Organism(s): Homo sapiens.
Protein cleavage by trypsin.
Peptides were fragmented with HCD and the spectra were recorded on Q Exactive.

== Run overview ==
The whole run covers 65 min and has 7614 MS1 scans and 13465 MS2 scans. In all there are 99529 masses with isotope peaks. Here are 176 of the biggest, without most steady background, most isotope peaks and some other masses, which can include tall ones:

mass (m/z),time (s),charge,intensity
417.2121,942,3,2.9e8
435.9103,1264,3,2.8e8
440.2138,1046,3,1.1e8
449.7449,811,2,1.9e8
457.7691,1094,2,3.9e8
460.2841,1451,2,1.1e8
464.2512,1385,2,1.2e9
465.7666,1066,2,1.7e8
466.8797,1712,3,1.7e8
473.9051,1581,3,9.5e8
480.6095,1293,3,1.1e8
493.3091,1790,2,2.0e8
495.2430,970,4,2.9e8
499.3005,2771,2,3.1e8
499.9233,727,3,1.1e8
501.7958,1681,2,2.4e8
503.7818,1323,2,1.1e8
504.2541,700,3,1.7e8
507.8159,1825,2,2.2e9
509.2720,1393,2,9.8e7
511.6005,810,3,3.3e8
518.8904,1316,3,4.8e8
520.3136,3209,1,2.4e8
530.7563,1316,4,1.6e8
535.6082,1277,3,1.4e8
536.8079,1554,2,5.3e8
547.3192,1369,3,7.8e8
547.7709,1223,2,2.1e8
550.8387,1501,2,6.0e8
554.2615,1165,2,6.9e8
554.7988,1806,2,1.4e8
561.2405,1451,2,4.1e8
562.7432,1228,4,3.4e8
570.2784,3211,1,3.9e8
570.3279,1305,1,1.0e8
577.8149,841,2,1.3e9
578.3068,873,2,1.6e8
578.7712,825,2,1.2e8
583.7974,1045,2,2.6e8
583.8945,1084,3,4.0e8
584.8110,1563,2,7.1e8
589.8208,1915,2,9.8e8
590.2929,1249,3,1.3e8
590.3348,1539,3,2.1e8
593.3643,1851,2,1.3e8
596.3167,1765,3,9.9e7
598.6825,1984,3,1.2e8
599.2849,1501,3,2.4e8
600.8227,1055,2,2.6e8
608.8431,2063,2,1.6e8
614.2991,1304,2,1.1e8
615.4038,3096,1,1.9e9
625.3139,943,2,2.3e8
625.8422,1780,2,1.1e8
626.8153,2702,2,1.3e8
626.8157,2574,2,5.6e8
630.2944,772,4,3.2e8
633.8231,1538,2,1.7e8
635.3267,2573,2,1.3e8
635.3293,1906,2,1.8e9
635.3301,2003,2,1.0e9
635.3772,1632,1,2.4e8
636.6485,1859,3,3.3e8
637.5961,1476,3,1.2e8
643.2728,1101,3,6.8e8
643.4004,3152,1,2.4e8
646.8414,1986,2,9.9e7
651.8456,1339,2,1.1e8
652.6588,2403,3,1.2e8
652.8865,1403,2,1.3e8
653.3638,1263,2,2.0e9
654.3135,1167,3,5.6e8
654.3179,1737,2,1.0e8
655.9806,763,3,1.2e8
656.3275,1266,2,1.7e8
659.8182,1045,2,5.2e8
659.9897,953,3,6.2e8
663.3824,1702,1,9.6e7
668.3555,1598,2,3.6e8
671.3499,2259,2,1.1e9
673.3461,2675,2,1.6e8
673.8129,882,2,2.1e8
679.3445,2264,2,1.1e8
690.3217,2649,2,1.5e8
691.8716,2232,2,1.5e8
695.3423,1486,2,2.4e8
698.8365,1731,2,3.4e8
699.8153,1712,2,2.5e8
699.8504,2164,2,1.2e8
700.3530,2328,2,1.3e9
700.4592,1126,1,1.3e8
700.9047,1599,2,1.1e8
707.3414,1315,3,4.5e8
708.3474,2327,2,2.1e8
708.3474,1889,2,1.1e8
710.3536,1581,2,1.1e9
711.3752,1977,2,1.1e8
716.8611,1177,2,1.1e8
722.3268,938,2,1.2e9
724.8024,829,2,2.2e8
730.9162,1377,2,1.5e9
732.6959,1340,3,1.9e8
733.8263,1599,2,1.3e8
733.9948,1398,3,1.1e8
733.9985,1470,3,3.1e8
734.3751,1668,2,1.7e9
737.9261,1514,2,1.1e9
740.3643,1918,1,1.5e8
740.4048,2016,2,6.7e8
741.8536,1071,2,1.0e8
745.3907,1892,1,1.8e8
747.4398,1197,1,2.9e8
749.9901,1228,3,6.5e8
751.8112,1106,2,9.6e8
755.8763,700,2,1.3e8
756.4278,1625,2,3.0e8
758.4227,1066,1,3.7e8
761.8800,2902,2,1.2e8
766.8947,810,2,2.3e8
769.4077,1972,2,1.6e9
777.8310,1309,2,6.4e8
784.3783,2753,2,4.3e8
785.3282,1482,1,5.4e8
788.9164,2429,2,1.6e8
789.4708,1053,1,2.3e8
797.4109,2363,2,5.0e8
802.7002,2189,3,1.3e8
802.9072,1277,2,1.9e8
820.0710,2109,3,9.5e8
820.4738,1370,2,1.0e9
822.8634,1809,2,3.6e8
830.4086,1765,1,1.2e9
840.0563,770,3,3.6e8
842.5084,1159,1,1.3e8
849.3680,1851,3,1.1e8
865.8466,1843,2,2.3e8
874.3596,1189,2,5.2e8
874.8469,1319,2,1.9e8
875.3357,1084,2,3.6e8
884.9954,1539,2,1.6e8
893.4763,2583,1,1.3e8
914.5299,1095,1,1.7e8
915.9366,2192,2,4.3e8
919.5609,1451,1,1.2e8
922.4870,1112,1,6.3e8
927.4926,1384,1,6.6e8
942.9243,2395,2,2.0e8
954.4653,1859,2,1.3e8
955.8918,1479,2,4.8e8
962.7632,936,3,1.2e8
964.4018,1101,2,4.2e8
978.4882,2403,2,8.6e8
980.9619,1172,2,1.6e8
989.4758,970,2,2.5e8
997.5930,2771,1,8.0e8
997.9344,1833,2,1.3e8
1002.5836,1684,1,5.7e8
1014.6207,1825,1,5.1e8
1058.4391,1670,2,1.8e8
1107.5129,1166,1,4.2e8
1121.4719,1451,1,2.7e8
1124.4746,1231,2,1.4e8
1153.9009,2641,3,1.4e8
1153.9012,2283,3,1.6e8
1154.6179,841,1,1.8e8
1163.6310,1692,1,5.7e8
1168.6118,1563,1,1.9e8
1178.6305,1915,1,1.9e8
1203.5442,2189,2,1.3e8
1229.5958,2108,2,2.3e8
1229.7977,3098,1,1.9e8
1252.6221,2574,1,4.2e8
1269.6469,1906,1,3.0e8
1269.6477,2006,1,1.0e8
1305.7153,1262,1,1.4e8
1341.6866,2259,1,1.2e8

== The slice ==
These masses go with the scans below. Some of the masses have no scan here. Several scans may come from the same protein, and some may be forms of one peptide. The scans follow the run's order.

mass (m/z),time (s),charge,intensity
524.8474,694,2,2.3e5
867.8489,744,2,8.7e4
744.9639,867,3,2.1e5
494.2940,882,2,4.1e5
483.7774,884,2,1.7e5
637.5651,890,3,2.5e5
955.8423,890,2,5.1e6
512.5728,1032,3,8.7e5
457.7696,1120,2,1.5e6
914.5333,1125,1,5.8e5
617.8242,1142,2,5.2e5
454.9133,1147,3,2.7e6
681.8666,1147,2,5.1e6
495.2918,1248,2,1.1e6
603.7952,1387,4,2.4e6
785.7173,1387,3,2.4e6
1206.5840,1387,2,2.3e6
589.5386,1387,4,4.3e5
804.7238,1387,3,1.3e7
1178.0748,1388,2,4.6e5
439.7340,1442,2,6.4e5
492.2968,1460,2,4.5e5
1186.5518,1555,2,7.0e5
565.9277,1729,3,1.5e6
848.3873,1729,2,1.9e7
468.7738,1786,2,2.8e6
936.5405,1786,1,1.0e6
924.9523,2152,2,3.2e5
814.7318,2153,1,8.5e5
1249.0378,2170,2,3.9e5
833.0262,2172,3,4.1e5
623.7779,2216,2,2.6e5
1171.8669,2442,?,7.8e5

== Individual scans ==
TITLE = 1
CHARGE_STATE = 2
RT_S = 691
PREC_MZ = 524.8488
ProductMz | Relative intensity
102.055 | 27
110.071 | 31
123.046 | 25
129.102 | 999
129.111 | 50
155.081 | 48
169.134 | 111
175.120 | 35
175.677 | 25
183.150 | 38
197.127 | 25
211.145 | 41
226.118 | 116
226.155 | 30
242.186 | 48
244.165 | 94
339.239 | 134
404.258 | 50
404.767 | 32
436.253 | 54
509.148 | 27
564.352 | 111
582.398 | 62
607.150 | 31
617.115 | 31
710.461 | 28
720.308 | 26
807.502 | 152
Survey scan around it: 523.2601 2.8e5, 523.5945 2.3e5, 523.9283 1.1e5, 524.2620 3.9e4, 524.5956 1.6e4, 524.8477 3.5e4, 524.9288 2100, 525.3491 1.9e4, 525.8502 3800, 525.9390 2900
Annotation:
244.165	y2
582.398	y5
710.461	y7
807.502	y8
404.258	y8²⁺
242.186	b2
339.239	b3
564.352	b6
129.102	y1-H2O
226.155	y2-H2O
226.118	int PGA
436.253	int PGAPL
Leading candidate: LKPGAPLKPK (confident)

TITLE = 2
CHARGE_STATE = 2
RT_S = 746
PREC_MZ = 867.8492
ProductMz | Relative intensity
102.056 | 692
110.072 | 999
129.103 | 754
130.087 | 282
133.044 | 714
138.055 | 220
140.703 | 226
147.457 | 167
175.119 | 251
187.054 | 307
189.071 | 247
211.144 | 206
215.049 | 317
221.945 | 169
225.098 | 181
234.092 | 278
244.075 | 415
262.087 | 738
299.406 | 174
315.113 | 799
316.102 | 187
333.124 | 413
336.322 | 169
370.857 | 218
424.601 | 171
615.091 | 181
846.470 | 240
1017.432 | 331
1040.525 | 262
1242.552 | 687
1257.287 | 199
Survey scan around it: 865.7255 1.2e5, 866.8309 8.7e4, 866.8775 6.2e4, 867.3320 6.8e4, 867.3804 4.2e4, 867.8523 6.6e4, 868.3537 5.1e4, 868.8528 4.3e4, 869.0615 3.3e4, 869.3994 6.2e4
Annotation:
175.119	y1
1017.432	y8
1242.552	y10
262.087	b2
333.124	b3
244.075	b2-H2O
315.113	b3-H2O
133.044	a1
234.092	a2
225.098	int SH
110.072	Imm-H
Leading candidate: C[+57.0215]TAC[+57.0215]PQGC[+57.0215]LQC[+57.0215]SHR (probable)

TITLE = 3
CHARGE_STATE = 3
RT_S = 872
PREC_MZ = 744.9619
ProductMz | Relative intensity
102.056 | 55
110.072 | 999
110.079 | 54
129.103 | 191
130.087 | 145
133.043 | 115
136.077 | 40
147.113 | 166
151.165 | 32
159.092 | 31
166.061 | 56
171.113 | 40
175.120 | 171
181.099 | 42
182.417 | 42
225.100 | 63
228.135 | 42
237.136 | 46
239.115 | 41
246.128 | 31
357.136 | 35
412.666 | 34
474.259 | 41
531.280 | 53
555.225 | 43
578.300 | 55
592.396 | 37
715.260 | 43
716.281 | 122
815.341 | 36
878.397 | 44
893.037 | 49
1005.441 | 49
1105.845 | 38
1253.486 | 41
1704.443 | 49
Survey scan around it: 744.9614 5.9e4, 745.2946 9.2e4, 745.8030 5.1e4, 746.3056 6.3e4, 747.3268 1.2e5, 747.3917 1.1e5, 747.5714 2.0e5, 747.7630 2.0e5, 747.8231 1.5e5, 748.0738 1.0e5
Annotation:
147.113	y1
474.259	y4
531.280	y5
1005.441	y9
225.100	b2
555.225	b5
715.260	b6
129.103	y1-H2O
130.087	y1-NH3
357.136	a3
171.113	int AV
102.056	Imm-E
110.072	Imm-H
133.043	Imm-C(cam)
159.092	Imm-W
Leading candidate: HSC[+57.0215]AVC[+57.0215]HESC[+57.0215]AGC[+57.0215]WGPTEK (probable)

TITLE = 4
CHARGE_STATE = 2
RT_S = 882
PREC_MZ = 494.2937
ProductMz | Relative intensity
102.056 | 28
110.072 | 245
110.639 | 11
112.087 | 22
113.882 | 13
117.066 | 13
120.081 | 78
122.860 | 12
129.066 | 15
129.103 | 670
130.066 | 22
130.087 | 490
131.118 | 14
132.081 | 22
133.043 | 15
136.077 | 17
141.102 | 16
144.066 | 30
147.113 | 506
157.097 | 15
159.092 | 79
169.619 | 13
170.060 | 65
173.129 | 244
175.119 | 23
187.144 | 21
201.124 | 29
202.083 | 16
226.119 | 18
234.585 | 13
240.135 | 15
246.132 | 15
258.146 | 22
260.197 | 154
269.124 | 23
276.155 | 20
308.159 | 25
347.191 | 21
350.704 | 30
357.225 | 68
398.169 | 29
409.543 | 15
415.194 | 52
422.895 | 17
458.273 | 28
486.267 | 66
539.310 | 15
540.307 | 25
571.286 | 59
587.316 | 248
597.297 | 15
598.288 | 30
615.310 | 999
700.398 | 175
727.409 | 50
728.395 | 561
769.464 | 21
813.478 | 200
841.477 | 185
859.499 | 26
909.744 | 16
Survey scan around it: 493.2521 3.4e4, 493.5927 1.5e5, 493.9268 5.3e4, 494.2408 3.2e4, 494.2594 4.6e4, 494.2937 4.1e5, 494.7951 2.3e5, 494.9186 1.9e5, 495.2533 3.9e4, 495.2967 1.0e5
Annotation:
147.113	y1
260.197	y2
201.124	b2
357.225	b3
486.267	b4
615.310	b5
308.159	b5²⁺
728.395	b6
841.477	b7
129.103	y1-H2O
130.087	y1-NH3
769.464	y6-H2O
597.297	b5-H2O
598.288	b5-NH3
173.129	a2
458.273	a4
587.316	a5
700.398	a6
415.194	int REE
102.056	Imm-E
112.087	Imm-R-NH3
Leading candidate: TVREEILK (likely); else LSREELLK (unlikely)

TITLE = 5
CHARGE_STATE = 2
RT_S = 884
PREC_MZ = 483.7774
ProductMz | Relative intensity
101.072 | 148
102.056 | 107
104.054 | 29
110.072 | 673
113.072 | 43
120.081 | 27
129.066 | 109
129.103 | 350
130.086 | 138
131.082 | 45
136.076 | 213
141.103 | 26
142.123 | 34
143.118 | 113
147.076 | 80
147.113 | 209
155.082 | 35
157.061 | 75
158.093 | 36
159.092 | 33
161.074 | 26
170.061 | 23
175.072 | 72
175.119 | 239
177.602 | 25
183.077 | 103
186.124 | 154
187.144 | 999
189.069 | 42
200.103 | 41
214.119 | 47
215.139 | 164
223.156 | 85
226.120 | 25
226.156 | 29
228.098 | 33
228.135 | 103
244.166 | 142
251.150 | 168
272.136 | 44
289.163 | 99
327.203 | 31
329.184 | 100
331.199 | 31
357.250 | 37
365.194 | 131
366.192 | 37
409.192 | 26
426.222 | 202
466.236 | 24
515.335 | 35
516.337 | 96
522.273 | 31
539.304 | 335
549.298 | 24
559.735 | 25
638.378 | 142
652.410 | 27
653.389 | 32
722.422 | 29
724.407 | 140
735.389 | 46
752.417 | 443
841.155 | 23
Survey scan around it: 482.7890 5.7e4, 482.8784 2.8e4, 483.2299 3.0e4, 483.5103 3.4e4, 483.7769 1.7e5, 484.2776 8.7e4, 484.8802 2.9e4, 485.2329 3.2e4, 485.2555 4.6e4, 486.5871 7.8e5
Annotation:
175.119	y1
289.163	y2
426.222	y3
539.304	y4
638.378	y5
752.417	y6
215.139	b2
329.184	b3
158.093	y1-NH3
272.136	y2-NH3
409.192	y3-NH3
522.273	y4-NH3
735.389	y6-NH3
187.144	a2
186.124	int NV-CO
214.119	int NV
223.156	int LH-CO
228.135	int LN
251.150	int LH
327.203	int LNV
365.194	int LHN
110.072	Imm-H
Leading candidate: TLNVLHNR (confident)

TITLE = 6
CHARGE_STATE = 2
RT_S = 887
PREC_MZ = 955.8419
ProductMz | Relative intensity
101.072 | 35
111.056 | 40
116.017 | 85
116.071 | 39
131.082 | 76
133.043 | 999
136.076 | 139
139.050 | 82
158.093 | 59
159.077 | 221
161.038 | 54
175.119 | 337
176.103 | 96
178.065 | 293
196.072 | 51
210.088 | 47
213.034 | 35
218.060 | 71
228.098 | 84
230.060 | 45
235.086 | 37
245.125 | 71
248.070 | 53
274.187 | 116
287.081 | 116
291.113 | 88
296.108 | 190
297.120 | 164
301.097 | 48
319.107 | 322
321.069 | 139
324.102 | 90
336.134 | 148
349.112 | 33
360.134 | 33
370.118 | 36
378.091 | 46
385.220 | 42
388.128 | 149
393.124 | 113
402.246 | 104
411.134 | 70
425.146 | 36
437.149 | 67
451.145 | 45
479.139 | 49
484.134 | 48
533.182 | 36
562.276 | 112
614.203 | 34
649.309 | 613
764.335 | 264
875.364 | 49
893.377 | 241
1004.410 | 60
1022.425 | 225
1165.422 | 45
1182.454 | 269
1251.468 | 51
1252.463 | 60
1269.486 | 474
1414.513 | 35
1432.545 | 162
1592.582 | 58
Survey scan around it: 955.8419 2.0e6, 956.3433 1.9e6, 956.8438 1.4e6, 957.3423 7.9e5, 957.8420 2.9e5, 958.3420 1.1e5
Annotation:
175.119	y1
274.187	y2
402.246	y3
562.276	y4
649.309	y5
764.335	y6
893.377	y7
1022.425	y8
1182.454	y9
1269.486	y10
1432.545	y11
1592.582	y12
159.077	b2
319.107	b3
479.139	b4
158.093	y1-NH3
385.220	y3-NH3
875.364	y7-H2O
1004.410	y8-H2O
1165.422	y9-NH3
1251.468	y10-H2O
1252.463	y10-NH3
301.097	b3-H2O
131.082	a2
291.113	a3
451.145	a4
218.060	int GC[+57.0215]
230.060	int SC[+57.0215]-H2O
248.070	int SC[+57.0215]
296.108	int C[+57.0215]Y-CO
321.069	int C[+57.0215]C[+57.0215]
324.102	int C[+57.0215]Y
378.091	int GC[+57.0215]C[+57.0215]
393.124	int C[+57.0215]YS-H2O
411.134	int C[+57.0215]YS
484.134	int C[+57.0215]C[+57.0215]Y
101.072	Imm-Q
133.043	Imm-C(cam)
136.076	Imm-Y
Leading candidate: TGC[+57.0215]C[+57.0215]YSC[+57.0215]EEDSC[+57.0215]QVR (confident)

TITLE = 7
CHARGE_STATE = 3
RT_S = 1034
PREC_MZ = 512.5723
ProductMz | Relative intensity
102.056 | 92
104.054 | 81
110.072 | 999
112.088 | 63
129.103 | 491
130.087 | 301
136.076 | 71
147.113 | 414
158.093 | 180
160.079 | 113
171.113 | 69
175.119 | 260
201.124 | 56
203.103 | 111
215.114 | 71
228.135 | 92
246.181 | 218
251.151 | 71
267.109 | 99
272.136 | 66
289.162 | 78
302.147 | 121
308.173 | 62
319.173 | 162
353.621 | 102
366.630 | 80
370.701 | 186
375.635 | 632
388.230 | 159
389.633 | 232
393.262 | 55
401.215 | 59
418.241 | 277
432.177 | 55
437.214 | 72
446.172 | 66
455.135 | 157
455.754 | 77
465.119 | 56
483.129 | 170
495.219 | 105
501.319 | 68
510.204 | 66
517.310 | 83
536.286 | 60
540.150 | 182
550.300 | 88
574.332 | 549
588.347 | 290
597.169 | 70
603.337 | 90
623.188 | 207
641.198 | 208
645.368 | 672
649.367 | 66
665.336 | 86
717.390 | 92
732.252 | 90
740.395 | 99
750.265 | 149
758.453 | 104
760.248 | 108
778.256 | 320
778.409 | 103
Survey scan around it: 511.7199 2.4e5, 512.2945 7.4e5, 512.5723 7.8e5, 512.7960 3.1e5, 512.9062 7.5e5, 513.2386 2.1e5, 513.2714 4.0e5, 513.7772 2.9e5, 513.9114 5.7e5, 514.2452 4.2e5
Annotation: no assignments
Leading candidate: no peptide assigned
Several fragments fit a peptide of similar m/z: IGLHEVEVK (2+), giving y1 147.113, b2 171.113, y2 246.181, b5 550.300, y5 603.337, b6 649.367, y6 740.395, b7 778.409

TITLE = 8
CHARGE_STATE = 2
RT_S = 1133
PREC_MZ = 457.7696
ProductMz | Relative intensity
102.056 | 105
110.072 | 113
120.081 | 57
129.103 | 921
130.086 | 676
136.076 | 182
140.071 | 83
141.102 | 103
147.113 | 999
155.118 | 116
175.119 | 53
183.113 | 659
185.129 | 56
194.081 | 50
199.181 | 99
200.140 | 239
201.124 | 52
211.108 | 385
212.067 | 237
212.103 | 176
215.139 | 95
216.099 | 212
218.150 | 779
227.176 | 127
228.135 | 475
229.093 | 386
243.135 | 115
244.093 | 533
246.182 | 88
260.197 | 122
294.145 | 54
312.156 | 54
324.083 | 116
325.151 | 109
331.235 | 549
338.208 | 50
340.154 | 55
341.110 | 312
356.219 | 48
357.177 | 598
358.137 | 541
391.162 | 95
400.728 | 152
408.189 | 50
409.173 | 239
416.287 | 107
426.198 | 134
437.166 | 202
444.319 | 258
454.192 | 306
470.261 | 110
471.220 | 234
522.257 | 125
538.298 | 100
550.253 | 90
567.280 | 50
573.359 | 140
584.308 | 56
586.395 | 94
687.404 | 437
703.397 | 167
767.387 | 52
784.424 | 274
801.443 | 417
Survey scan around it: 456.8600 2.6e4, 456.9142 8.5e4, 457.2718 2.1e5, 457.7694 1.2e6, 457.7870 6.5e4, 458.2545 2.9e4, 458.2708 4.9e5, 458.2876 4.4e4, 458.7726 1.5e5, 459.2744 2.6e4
Annotation:
147.113	y1
218.150	y2
331.235	y3
444.319	y4
573.359	y5
687.404	y6
801.443	y7
228.135	b2
471.220	b4
584.308	b5
129.103	y1-H2O
130.086	y1-NH3
201.124	y2-NH3
784.424	y7-NH3
211.108	b2-NH3
325.151	b3-NH3
454.192	b4-NH3
567.280	b5-NH3
200.140	a2
185.129	int LA
199.181	int LL-CO
215.139	int EL-CO
216.099	int NE-CO
227.176	int LL
229.093	int NN
243.135	int EL
244.093	int NE
338.208	int ELL-H2O
356.219	int ELL
357.177	int NEL
358.137	int NNE
470.261	int NELL
102.056	Imm-E
Leading candidate: LNNELLAK (confident)

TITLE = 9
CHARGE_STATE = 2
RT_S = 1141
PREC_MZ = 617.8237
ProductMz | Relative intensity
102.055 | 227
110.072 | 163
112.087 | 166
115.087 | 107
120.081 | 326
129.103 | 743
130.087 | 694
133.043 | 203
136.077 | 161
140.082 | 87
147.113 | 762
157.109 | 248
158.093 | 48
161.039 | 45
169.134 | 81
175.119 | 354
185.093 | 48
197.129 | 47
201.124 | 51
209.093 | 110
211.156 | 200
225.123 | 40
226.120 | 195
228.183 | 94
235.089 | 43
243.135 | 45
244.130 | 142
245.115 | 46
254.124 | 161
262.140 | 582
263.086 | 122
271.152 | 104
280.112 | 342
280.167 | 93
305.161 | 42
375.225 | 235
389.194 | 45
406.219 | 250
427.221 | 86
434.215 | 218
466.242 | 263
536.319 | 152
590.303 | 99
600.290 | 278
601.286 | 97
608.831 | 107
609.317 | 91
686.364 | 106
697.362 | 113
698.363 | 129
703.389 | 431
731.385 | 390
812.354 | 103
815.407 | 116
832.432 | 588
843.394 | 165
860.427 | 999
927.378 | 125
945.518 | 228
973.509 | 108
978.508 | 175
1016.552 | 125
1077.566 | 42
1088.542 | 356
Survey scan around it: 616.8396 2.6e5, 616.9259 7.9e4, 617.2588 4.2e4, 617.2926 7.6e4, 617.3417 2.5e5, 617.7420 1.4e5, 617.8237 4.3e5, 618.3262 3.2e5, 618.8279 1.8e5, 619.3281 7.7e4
Annotation:
147.113	y1
262.140	y2
375.225	y3
271.152	b2
434.215	b3
731.385	b6
860.427	b7
973.509	b8
1088.542	b9
129.103	y1-H2O
130.087	y1-NH3
244.130	y2-H2O
245.115	y2-NH3
254.124	b2-NH3
600.290	b5-H2O
843.394	b7-NH3
406.219	a3
703.389	a6
832.432	a7
945.518	a8
609.317	precursor-NH3²⁺
185.093	int PS
201.124	int SL
225.123	int LE-H2O
243.135	int LE
427.221	int PSLE
102.055	Imm-E
112.087	Imm-R-NH3
136.077	Imm-Y
Leading candidate: RNYPSLELDK (confident)

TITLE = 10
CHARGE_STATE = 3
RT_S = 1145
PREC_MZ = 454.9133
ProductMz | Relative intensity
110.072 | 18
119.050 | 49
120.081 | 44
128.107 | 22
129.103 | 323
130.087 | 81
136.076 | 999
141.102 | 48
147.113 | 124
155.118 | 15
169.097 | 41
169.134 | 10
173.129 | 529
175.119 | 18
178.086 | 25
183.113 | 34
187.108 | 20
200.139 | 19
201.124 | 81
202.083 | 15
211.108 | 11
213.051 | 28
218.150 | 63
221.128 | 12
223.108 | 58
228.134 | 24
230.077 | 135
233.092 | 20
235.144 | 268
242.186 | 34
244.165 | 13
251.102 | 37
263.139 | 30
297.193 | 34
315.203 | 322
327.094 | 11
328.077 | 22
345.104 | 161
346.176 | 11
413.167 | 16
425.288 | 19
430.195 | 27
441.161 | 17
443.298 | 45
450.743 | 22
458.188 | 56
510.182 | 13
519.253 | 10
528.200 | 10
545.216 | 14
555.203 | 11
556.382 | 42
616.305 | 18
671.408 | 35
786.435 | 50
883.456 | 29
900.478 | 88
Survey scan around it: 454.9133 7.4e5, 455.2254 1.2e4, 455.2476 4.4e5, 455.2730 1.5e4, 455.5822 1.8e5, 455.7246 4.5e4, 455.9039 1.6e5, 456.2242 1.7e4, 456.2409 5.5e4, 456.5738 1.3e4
Annotation:
147.113	y1
218.150	y2
315.203	y3
443.298	y4
556.382	y5
671.408	y6
786.435	y7
900.478	y8
450.743	y8²⁺
263.139	b2
129.103	y1-H2O
130.087	y1-NH3
200.139	y2-H2O
201.124	y2-NH3
297.193	y3-H2O
425.288	y4-H2O
883.456	y8-NH3
235.144	a2
141.102	int PA-CO
169.097	int PA
202.083	int ND-CO
223.108	int YS-CO
228.134	int LN
230.077	int ND
233.092	int YS-H2O
242.186	int LK
251.102	int YS
345.104	int NDD
430.195	int SLND
458.188	int LNDD
136.076	Imm-Y
Leading candidate: VYSLNDDLKPAK (confident)

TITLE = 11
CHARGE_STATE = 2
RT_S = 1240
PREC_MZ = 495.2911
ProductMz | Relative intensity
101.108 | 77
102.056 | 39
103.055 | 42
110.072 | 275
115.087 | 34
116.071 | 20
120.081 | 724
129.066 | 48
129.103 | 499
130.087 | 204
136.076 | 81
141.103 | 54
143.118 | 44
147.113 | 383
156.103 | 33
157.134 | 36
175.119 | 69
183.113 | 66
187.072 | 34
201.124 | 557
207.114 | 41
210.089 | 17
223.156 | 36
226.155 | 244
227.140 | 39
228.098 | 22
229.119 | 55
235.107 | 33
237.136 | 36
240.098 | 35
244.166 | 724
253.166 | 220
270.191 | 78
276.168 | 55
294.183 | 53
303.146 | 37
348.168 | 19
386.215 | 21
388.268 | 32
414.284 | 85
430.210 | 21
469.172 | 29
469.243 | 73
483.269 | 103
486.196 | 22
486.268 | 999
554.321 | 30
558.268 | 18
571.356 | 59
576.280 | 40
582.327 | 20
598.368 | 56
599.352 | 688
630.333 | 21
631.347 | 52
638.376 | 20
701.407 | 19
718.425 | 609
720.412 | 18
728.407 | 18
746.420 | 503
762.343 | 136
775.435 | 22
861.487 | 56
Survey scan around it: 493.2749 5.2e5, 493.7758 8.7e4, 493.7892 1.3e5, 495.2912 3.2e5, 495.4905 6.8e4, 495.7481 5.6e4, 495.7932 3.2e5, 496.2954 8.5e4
Annotation:
147.113	y1
244.166	y2
270.191	b2
486.268	b4
599.352	b5
746.420	b6
129.103	y1-H2O
130.087	y1-NH3
226.155	y2-H2O
227.140	y2-NH3
253.166	b2-NH3
469.243	b4-NH3
582.327	b5-NH3
728.407	b6-H2O
571.356	a5
718.425	a6
201.124	int DL-CO
229.119	int DL
101.108	Imm-K
120.081	Imm-F
Leading candidate: LRTDLFPK (confident)

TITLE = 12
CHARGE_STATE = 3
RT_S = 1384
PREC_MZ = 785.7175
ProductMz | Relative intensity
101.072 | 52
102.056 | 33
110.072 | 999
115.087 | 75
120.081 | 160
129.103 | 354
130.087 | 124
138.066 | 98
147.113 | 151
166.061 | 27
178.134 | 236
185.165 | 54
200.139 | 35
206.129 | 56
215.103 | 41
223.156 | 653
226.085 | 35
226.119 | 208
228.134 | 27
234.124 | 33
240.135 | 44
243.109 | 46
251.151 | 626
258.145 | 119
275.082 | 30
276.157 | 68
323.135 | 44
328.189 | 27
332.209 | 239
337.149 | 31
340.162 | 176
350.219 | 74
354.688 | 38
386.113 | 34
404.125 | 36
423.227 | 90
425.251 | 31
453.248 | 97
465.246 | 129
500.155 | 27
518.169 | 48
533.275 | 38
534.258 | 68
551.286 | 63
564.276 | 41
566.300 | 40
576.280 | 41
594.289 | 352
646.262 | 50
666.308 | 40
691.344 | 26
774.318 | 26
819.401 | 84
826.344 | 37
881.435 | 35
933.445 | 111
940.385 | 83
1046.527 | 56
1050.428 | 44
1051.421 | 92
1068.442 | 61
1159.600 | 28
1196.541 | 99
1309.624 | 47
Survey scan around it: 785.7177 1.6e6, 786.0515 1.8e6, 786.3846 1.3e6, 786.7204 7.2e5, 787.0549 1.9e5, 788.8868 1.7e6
Annotation:
147.113	y1
276.157	y2
423.227	y3
551.286	y4
666.308	y5
826.344	y6
940.385	y7
1068.442	y8
1196.541	y9
1309.624	y10
881.435	y14²⁺
251.151	b2
350.219	b3
465.246	b4
594.289	b5
691.344	b6
819.401	b7
933.445	b8
1046.527	b9
129.103	y1-H2O
130.087	y1-NH3
258.145	y2-H2O
533.275	y4-H2O
534.258	y4-NH3
1050.428	y8-H2O
1051.421	y8-NH3
332.209	b3-H2O
576.280	b5-H2O
223.156	a2
200.139	int NL-CO
215.103	int VD
226.119	int PQ
228.134	int NL
243.109	int QN
275.082	int NC[+57.0215]
328.189	int LVD
340.162	int PQN
404.125	int C[+57.0215]DQ
453.248	int PQNL
518.169	int QNC[+57.0215]D
101.072	Imm-Q
102.056	Imm-E
110.072	Imm-H
120.081	Imm-F
Leading candidate: HLVDEPQNLIKQNC[+57.0215]DQFEK (confident)

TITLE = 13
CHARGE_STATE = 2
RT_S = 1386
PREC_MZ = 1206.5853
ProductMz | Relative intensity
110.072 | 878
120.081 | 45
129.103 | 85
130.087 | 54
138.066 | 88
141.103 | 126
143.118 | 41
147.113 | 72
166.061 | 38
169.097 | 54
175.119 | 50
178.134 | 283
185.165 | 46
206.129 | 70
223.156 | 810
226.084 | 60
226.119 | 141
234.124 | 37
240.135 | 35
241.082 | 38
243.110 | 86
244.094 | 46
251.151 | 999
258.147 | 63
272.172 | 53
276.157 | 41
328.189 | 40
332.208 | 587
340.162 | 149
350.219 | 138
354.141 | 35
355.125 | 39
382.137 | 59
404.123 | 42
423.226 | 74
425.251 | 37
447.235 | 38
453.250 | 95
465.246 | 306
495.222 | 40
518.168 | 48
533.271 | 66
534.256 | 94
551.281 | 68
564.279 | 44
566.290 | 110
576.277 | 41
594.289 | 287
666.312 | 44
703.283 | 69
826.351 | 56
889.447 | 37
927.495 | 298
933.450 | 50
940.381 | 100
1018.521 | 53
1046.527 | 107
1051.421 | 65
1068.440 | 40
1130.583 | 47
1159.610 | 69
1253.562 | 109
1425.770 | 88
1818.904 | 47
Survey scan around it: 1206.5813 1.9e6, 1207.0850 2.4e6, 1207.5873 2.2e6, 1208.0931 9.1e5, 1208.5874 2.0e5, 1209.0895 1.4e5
Compared with scan 12, this peptide measures about 57.03 Da heavier. The peaks in common include scan 12's y1, y2, y3, y4, y5, y6, y7 and y8. Shifted by that mass: scan 12's y9 to 1253.562.
Annotation:
147.113	y1
276.157	y2
423.226	y3
551.281	y4
666.312	y5
826.351	y6
940.381	y7
1068.440	y8
1253.562	y9
1818.904	y14
251.151	b2
350.219	b3
465.246	b4
594.289	b5
933.450	b8
1046.527	b9
1159.610	b10
129.103	y1-H2O
130.087	y1-NH3
258.147	y2-H2O
533.271	y4-H2O
534.256	y4-NH3
1051.421	y8-NH3
332.208	b3-H2O
447.235	b4-H2O
576.277	b5-H2O
223.156	a2
226.119	int PQ
243.110	int QN
244.094	int DQ
328.189	int LVD
340.162	int PQN
404.123	int C[+57.0215]DQ
453.250	int PQNL
518.168	int QNC[+57.0215]D
110.072	Imm-H
120.081	Imm-F
Leading candidate: HLVDEPQNLIK[+57.0215]QNC[+57.0215]DQFEK (probable)

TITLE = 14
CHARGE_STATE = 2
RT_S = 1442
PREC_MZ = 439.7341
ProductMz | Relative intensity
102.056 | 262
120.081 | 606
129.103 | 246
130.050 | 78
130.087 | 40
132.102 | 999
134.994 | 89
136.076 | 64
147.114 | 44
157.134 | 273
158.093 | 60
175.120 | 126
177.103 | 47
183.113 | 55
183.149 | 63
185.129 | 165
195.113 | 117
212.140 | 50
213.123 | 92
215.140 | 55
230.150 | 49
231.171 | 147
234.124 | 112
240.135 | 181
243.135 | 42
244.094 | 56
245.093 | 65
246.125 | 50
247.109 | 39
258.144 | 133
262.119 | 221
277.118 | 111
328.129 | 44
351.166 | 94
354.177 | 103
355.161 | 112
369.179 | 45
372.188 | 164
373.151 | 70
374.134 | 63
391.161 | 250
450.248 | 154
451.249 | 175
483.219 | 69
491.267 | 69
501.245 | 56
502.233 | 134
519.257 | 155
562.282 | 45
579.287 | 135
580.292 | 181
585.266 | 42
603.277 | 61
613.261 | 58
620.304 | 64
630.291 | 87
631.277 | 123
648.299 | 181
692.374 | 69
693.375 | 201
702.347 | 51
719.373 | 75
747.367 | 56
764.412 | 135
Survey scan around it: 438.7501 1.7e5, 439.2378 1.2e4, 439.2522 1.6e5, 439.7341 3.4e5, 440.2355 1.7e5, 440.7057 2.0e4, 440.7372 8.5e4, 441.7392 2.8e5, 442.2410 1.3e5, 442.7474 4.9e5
Annotation:
132.102	y1
231.171	y2
258.144	b2
372.188	b3
519.257	b4
648.299	b5
747.367	b6
240.135	b2-H2O
354.177	b3-H2O
355.161	b3-NH3
501.245	b4-H2O
502.233	b4-NH3
630.291	b5-H2O
631.277	b5-NH3
230.150	a2
620.304	a5
719.373	a6
234.124	int NF-CO
244.094	int EN
262.119	int NF
277.118	int FE
373.151	int ENF-H2O
391.161	int ENF
102.056	Imm-E
120.081	Imm-F
Leading candidate: KENFEVL (confident)

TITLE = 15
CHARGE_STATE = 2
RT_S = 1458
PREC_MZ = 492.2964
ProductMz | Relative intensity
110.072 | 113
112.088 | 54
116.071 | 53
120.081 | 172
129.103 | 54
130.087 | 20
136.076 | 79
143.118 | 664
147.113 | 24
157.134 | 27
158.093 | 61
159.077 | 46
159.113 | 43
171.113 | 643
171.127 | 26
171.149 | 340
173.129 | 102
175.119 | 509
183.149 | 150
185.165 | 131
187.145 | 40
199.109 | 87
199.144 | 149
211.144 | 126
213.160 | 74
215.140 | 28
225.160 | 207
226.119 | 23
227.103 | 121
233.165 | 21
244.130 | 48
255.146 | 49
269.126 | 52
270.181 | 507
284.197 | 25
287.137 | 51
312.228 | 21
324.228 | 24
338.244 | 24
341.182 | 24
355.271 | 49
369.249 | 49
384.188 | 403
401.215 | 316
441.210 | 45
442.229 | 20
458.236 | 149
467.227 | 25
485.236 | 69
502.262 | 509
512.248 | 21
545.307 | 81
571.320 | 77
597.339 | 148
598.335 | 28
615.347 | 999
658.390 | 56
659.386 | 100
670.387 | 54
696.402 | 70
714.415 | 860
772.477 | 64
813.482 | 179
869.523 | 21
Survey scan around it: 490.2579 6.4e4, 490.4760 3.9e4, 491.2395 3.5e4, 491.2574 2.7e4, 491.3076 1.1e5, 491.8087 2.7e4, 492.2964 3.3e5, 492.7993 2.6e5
Annotation:
175.119	y1
401.215	y3
502.262	y4
615.347	y5
714.415	y6
813.482	y7
171.113	b2
270.181	b3
369.249	b4
158.093	y1-NH3
287.137	y2-NH3
384.188	y3-NH3
485.236	y4-NH3
597.339	y5-H2O
696.402	y6-H2O
143.118	a2
171.149	int VV-CO
185.165	int LV-CO
187.145	int LT-CO
199.109	int TP
199.144	int VV
213.160	int LV
215.140	int LT
227.103	int PE
312.228	int LVV
112.088	Imm-R-NH3
Leading candidate: GLVVLTPER (confident)

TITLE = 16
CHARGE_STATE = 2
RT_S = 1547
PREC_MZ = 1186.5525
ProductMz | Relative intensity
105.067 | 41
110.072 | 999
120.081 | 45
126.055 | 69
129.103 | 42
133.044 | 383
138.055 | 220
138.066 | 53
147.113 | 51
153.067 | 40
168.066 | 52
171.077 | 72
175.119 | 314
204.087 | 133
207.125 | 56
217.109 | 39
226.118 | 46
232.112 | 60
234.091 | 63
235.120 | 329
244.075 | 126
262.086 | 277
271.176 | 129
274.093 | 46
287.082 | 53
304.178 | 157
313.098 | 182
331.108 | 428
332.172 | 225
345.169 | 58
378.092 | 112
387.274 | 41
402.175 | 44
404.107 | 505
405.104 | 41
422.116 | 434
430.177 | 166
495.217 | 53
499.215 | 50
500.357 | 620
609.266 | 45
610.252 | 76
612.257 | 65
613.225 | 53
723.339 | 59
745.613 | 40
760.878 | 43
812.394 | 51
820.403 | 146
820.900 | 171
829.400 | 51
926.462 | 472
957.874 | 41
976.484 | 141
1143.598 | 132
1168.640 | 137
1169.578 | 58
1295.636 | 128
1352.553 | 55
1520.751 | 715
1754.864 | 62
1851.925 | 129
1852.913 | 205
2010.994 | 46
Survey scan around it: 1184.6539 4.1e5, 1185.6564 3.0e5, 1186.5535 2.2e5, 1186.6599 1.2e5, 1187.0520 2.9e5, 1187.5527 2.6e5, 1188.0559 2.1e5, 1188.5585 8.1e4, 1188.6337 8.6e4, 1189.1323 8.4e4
Annotation:
175.119	y1
387.274	y3
500.357	y4
976.484	y8
1295.636	y11
1520.751	y13
760.878	y13²⁺
829.400	y14²⁺
1754.864	y15
1851.925	y16
926.462	y16²⁺
262.086	b2
422.116	b3
271.176	y2-NH3
820.403	y14-H2O²⁺
820.900	y14-NH3²⁺
244.075	b2-H2O
404.107	b3-H2O
133.044	a1
234.091	a2
207.125	int PH-CO
226.118	int PQ
235.120	int PH
332.172	int PPH
110.072	Imm-H
120.081	Imm-F
1852.913	y16 M+1
Leading candidate: C[+57.0215]TC[+57.0215]VPPHPQTAFC[+57.0215]NSDLVIR (confident)

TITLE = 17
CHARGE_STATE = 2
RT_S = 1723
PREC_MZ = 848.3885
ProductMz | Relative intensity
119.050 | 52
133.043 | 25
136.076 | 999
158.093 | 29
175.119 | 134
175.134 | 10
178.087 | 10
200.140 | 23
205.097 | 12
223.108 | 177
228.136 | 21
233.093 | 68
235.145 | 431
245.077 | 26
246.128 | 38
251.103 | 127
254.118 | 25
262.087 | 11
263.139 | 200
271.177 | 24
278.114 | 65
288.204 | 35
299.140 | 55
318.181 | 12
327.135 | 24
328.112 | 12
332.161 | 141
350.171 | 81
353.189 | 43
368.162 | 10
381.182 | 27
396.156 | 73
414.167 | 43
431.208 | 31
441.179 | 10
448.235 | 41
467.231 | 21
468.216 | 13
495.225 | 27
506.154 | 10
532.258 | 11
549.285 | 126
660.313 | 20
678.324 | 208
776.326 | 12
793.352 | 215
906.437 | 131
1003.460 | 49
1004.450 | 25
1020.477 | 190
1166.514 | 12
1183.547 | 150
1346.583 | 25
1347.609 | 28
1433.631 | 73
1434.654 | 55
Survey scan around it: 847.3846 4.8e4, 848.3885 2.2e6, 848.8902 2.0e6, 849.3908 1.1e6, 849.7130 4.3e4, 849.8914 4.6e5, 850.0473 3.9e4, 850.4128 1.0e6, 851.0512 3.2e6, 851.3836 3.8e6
Annotation:
175.119	y1
288.204	y2
448.235	y3
549.285	y4
678.324	y5
793.352	y6
906.437	y7
1020.477	y8
1183.547	y9
1433.631	y11
263.139	b2
350.171	b3
158.093	y1-NH3
271.177	y2-NH3
431.208	y3-NH3
532.258	y4-NH3
660.313	y5-H2O
776.326	y6-NH3
1003.460	y8-NH3
1166.514	y9-NH3
332.161	b3-H2O
495.225	b4-H2O
235.145	a2
200.140	int NL-CO
223.108	int YS-CO
228.136	int NL
233.093	int YS-H2O
245.077	int DE
251.103	int YS
262.087	int TC[+57.0215]
278.114	int YN
299.140	int YY-CO
327.135	int YY
396.156	int YSY-H2O
414.167	int YSY
441.179	int YYN
506.154	int DETC[+57.0215]
133.043	Imm-C(cam)
136.076	Imm-Y
Leading candidate: VYSYYNLDETC[+57.0215]IR (confident)

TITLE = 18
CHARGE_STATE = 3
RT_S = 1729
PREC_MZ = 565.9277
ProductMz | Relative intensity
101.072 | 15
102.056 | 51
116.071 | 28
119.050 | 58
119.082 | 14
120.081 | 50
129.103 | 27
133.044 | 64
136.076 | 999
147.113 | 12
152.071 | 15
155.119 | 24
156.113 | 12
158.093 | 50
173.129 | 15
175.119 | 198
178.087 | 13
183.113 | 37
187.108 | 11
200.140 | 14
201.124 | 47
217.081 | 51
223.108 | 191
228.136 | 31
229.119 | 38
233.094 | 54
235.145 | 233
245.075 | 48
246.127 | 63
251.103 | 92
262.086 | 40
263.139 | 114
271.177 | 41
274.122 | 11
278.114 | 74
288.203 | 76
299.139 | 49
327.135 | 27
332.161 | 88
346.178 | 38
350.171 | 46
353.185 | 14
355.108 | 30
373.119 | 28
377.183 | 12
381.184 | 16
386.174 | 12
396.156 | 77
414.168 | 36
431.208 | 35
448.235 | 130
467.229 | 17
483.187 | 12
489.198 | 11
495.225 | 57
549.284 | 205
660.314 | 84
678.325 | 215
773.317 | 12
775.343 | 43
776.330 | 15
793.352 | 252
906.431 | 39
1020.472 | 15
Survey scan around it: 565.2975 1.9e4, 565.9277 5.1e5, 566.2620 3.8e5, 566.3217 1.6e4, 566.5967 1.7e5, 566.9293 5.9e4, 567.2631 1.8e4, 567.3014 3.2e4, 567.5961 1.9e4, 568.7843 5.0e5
Same neutral mass as scan 17, in a different charge state and at about the same time. The peaks in common include that scan's y1, y2, y3, y4, y5, y6, y7 and y8.
Annotation:
175.119	y1
288.203	y2
448.235	y3
549.284	y4
678.325	y5
793.352	y6
906.431	y7
1020.472	y8
263.139	b2
350.171	b3
158.093	y1-NH3
271.177	y2-NH3
431.208	y3-NH3
660.314	y5-H2O
775.343	y6-H2O
776.330	y6-NH3
332.161	b3-H2O
495.225	b4-H2O
773.317	b6-NH3
235.145	a2
200.140	int NL-CO
201.124	int LD-CO
217.081	int DE-CO
223.108	int YS-CO
228.136	int NL
229.119	int LD
233.094	int YS-H2O
245.075	int DE
246.127	int C[+57.0215]I-CO
251.103	int YS
262.086	int TC[+57.0215]
274.122	int C[+57.0215]I
278.114	int YN
299.139	int YY-CO
327.135	int YY
396.156	int YSY-H2O
414.168	int YSY
102.056	Imm-E
133.044	Imm-C(cam)
136.076	Imm-Y
Leading candidate: VYSYYNLDETC[+57.0215]IR (confident)

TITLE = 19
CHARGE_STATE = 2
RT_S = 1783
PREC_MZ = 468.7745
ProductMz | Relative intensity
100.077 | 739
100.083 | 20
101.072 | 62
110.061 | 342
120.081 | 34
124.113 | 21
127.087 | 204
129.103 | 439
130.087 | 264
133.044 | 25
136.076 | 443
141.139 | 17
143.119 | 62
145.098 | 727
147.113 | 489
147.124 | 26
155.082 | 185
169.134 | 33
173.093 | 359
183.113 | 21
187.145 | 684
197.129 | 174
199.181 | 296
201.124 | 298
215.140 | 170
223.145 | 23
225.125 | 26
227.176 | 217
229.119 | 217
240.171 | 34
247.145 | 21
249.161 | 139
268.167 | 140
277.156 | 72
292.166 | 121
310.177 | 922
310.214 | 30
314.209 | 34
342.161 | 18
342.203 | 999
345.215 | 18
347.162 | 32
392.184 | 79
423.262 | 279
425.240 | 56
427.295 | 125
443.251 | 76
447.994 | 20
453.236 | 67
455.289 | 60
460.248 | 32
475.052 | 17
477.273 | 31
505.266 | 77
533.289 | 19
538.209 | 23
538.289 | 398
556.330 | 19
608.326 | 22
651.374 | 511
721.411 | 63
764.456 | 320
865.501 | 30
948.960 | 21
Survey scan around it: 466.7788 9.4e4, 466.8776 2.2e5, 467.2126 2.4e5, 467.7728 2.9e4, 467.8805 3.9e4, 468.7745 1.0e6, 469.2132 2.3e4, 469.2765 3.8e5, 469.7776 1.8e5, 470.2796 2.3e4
Annotation:
147.113	y1
310.177	y2
423.262	y3
538.289	y4
651.374	y5
764.456	y6
865.501	y7
173.093	b2
129.103	y1-H2O
130.087	y1-NH3
292.166	y2-H2O
155.082	b2-H2O
268.167	b3-H2O
145.098	a2
187.145	int TL-CO
197.129	int TL-H2O
199.181	int LL-CO
201.124	int LD-CO
215.140	int TL
227.176	int LL
229.119	int LD
249.161	int IY-CO
277.156	int IY
342.203	int LLD
392.184	int DIY
443.251	int TLLD
455.289	int LLDI
505.266	int LDIY
136.076	Imm-Y
Leading candidate: ATLLDIYK (confident)

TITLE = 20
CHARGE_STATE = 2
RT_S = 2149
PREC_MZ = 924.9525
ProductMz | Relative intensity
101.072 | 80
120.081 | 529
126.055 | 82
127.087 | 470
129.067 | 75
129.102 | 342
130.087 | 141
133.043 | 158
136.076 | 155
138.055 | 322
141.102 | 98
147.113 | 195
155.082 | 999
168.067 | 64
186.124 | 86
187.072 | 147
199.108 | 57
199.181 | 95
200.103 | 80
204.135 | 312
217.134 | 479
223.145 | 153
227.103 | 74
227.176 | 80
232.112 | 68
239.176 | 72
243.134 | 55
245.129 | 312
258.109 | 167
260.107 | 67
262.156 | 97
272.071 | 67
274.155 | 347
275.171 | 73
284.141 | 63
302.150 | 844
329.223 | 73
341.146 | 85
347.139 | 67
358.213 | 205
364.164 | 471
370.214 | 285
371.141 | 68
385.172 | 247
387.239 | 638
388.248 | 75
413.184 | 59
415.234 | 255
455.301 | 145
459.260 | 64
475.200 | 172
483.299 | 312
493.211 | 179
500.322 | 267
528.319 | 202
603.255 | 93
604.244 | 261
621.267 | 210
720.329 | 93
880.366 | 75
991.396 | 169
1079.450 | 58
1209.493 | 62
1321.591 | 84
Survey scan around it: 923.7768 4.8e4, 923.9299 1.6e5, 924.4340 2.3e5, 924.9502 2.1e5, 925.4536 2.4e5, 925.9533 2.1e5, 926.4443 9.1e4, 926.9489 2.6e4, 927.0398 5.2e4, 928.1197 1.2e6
Annotation:
147.113	y1
204.135	y2
364.164	y3
493.211	y4
621.267	y5
720.329	y6
880.366	y7
1079.450	y9
1321.591	y11
155.082	b2
302.150	b3
415.234	b4
528.319	b5
129.102	y1-H2O
130.087	y1-NH3
186.124	y2-H2O
347.139	y3-NH3
475.200	y4-H2O
603.255	y5-H2O
604.244	y5-NH3
991.396	y8-NH3
284.141	b3-H2O
127.087	a2
274.155	a3
387.239	a4
500.322	a5
199.181	int LL-CO
200.103	int AQ
217.134	int PF-CO
227.176	int LL
232.112	int C[+57.0215]V-CO
243.134	int LE
245.129	int PF
258.109	int QE
260.107	int C[+57.0215]V
358.213	int PFL
101.072	Imm-Q
120.081	Imm-F
133.043	Imm-C(cam)
Leading candidate: GPFLLLEAQC[+57.0215]VQEC[+57.0215]GK (confident)

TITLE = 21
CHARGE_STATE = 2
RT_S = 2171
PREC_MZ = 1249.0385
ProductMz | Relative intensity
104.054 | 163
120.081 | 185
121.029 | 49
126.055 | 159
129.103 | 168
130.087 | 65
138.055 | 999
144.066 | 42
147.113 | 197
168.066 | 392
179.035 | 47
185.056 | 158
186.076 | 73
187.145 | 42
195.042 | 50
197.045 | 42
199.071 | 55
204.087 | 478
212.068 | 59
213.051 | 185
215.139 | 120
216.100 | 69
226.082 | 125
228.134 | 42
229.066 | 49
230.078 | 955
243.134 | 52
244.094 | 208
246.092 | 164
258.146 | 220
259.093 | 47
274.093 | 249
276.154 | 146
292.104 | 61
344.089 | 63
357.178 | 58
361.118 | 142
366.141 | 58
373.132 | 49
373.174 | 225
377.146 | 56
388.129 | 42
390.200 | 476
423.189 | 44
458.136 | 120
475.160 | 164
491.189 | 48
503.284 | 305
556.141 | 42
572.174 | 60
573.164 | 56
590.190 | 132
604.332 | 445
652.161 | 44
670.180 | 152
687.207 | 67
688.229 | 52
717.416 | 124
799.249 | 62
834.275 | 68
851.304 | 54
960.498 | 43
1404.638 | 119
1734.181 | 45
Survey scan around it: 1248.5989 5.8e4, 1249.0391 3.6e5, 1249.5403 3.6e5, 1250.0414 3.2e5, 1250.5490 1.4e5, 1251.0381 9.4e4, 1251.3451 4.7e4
Annotation:
147.113	y1
276.154	y2
390.200	y3
503.284	y4
604.332	y5
717.416	y6
960.498	y8
1404.638	y12
230.078	b2
361.118	b3
475.160	b4
590.190	b5
851.304	b7
129.103	y1-H2O
130.087	y1-NH3
258.146	y2-H2O
373.174	y3-NH3
212.068	b2-H2O
213.051	b2-NH3
344.089	b3-NH3
458.136	b4-NH3
572.174	b5-H2O
573.164	b5-NH3
687.207	b6-NH3
834.275	b7-NH3
187.145	int LT-CO
215.139	int LT
216.100	int EN-CO
226.082	int EN-H2O
228.134	int LN
243.134	int LE
244.094	int EN
246.092	int NM
259.093	int EE
357.178	int NEL
377.146	int DNF
491.189	int NDNF
104.054	Imm-M
120.081	Imm-F
Leading candidate: DNMNDNFLEGEEENELTLNEK (confident)

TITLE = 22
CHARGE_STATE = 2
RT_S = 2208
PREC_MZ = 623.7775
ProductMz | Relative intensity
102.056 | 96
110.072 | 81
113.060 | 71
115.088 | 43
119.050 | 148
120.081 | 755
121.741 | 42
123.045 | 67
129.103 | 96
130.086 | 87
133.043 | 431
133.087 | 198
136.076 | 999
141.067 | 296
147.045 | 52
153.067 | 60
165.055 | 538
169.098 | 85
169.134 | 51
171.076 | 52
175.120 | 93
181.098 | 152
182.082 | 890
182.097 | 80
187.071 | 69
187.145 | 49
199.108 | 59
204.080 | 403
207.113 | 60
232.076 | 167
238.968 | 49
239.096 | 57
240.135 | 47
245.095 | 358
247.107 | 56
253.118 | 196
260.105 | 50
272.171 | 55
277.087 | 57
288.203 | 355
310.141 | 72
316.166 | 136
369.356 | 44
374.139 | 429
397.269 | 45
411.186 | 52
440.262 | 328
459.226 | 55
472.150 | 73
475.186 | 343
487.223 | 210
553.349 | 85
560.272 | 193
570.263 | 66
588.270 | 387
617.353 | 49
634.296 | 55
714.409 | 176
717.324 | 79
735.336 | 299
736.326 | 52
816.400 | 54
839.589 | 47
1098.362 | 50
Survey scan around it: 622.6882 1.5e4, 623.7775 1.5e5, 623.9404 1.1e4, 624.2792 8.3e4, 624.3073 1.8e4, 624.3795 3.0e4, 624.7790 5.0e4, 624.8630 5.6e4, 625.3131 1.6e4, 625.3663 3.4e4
Annotation:
182.082	y1
253.118	y2
199.108	b2
475.186	b4
588.270	b5
735.336	b6
181.098	b2-H2O
411.186	b4-CH4SO
570.263	b5-H2O
717.324	b6-H2O
816.400	b7-H2O
560.272	a5
374.139	int PM[+15.9949]E
487.223	int PM[+15.9949]EI
634.296	int PM[+15.9949]EIF
102.056	Imm-E
120.081	Imm-F
133.043	Imm-C(cam)
136.076	Imm-Y
Leading candidate: TPM[+15.9949]EIFVC[+57.0215]AY (confident)

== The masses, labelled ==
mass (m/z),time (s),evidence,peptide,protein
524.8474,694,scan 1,LKPGAPLKPK,FLNB
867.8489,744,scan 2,C[+57.0215]TAC[+57.0215]PQGC[+57.0215]LQC[+57.0215]SHR,FRAS1
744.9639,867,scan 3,HSC[+57.0215]AVC[+57.0215]HESC[+57.0215]AGC[+57.0215]WGPTEK,FRAS1
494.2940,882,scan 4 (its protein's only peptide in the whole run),TVREEILK (uncertain),"TCN2, if the peptide is right (rests on one peptide)"
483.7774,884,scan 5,TLNVLHNR,ST8SIA4
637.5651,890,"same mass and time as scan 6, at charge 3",TGC[+57.0215]C[+57.0215]YSC[+57.0215]EEDSC[+57.0215]QVR,MUC5B
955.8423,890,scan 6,TGC[+57.0215]C[+57.0215]YSC[+57.0215]EEDSC[+57.0215]QVR,MUC5B
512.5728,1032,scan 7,unknown,-
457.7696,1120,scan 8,LNNELLAK,-
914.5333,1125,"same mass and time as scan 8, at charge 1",LNNELLAK,-
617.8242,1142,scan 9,RNYPSLELDK,CHGB
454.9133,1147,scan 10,VYSLNDDLKPAK,C5
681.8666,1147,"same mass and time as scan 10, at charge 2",VYSLNDDLKPAK,C5
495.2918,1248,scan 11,LRTDLFPK,SRGN
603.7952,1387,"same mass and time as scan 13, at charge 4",HLVDEPQNLIK[+57.0215]QNC[+57.0215]DQFEK,-
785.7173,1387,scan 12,HLVDEPQNLIKQNC[+57.0215]DQFEK,-
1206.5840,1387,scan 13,HLVDEPQNLIK[+57.0215]QNC[+57.0215]DQFEK,-
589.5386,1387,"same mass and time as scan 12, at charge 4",HLVDEPQNLIKQNC[+57.0215]DQFEK,-
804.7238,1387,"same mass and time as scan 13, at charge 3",HLVDEPQNLIK[+57.0215]QNC[+57.0215]DQFEK,-
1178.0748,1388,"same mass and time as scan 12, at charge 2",HLVDEPQNLIKQNC[+57.0215]DQFEK,-
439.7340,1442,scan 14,KENFEVL,-
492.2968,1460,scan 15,GLVVLTPER,ADAM15
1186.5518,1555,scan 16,C[+57.0215]TC[+57.0215]VPPHPQTAFC[+57.0215]NSDLVIR,TIMP1
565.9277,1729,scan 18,VYSYYNLDETC[+57.0215]IR,-
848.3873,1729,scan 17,VYSYYNLDETC[+57.0215]IR,-
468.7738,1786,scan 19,ATLLDIYK,C5
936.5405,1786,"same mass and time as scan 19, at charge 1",ATLLDIYK,C5
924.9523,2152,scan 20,GPFLLLEAQC[+57.0215]VQEC[+57.0215]GK,FRAS1
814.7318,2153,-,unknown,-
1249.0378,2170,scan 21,DNMNDNFLEGEEENELTLNEK,CHGB
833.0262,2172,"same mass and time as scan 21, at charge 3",DNMNDNFLEGEEENELTLNEK,CHGB
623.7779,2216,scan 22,TPM[+15.9949]EIFVC[+57.0215]AY,-
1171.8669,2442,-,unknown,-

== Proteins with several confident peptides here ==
- Scans 2, 3 and 20: 3 peptides of Extracellular matrix organizing protein FRAS1 (FRAS1, Q86XX4). These scans cover residues 508-526, 1023-1038 and 1049-1062 of its 4008 residues.
- Scans 9 and 21: 2 peptides of Secretogranin-1 (CHGB, P05060). These scans cover residues 387-396 and 540-560 of its 677 residues.
- Scans 10 and 19: 2 peptides of Complement C5 (C5, P01031). These scans cover residues 145-156 and 1579-1586 of its 1676 residues.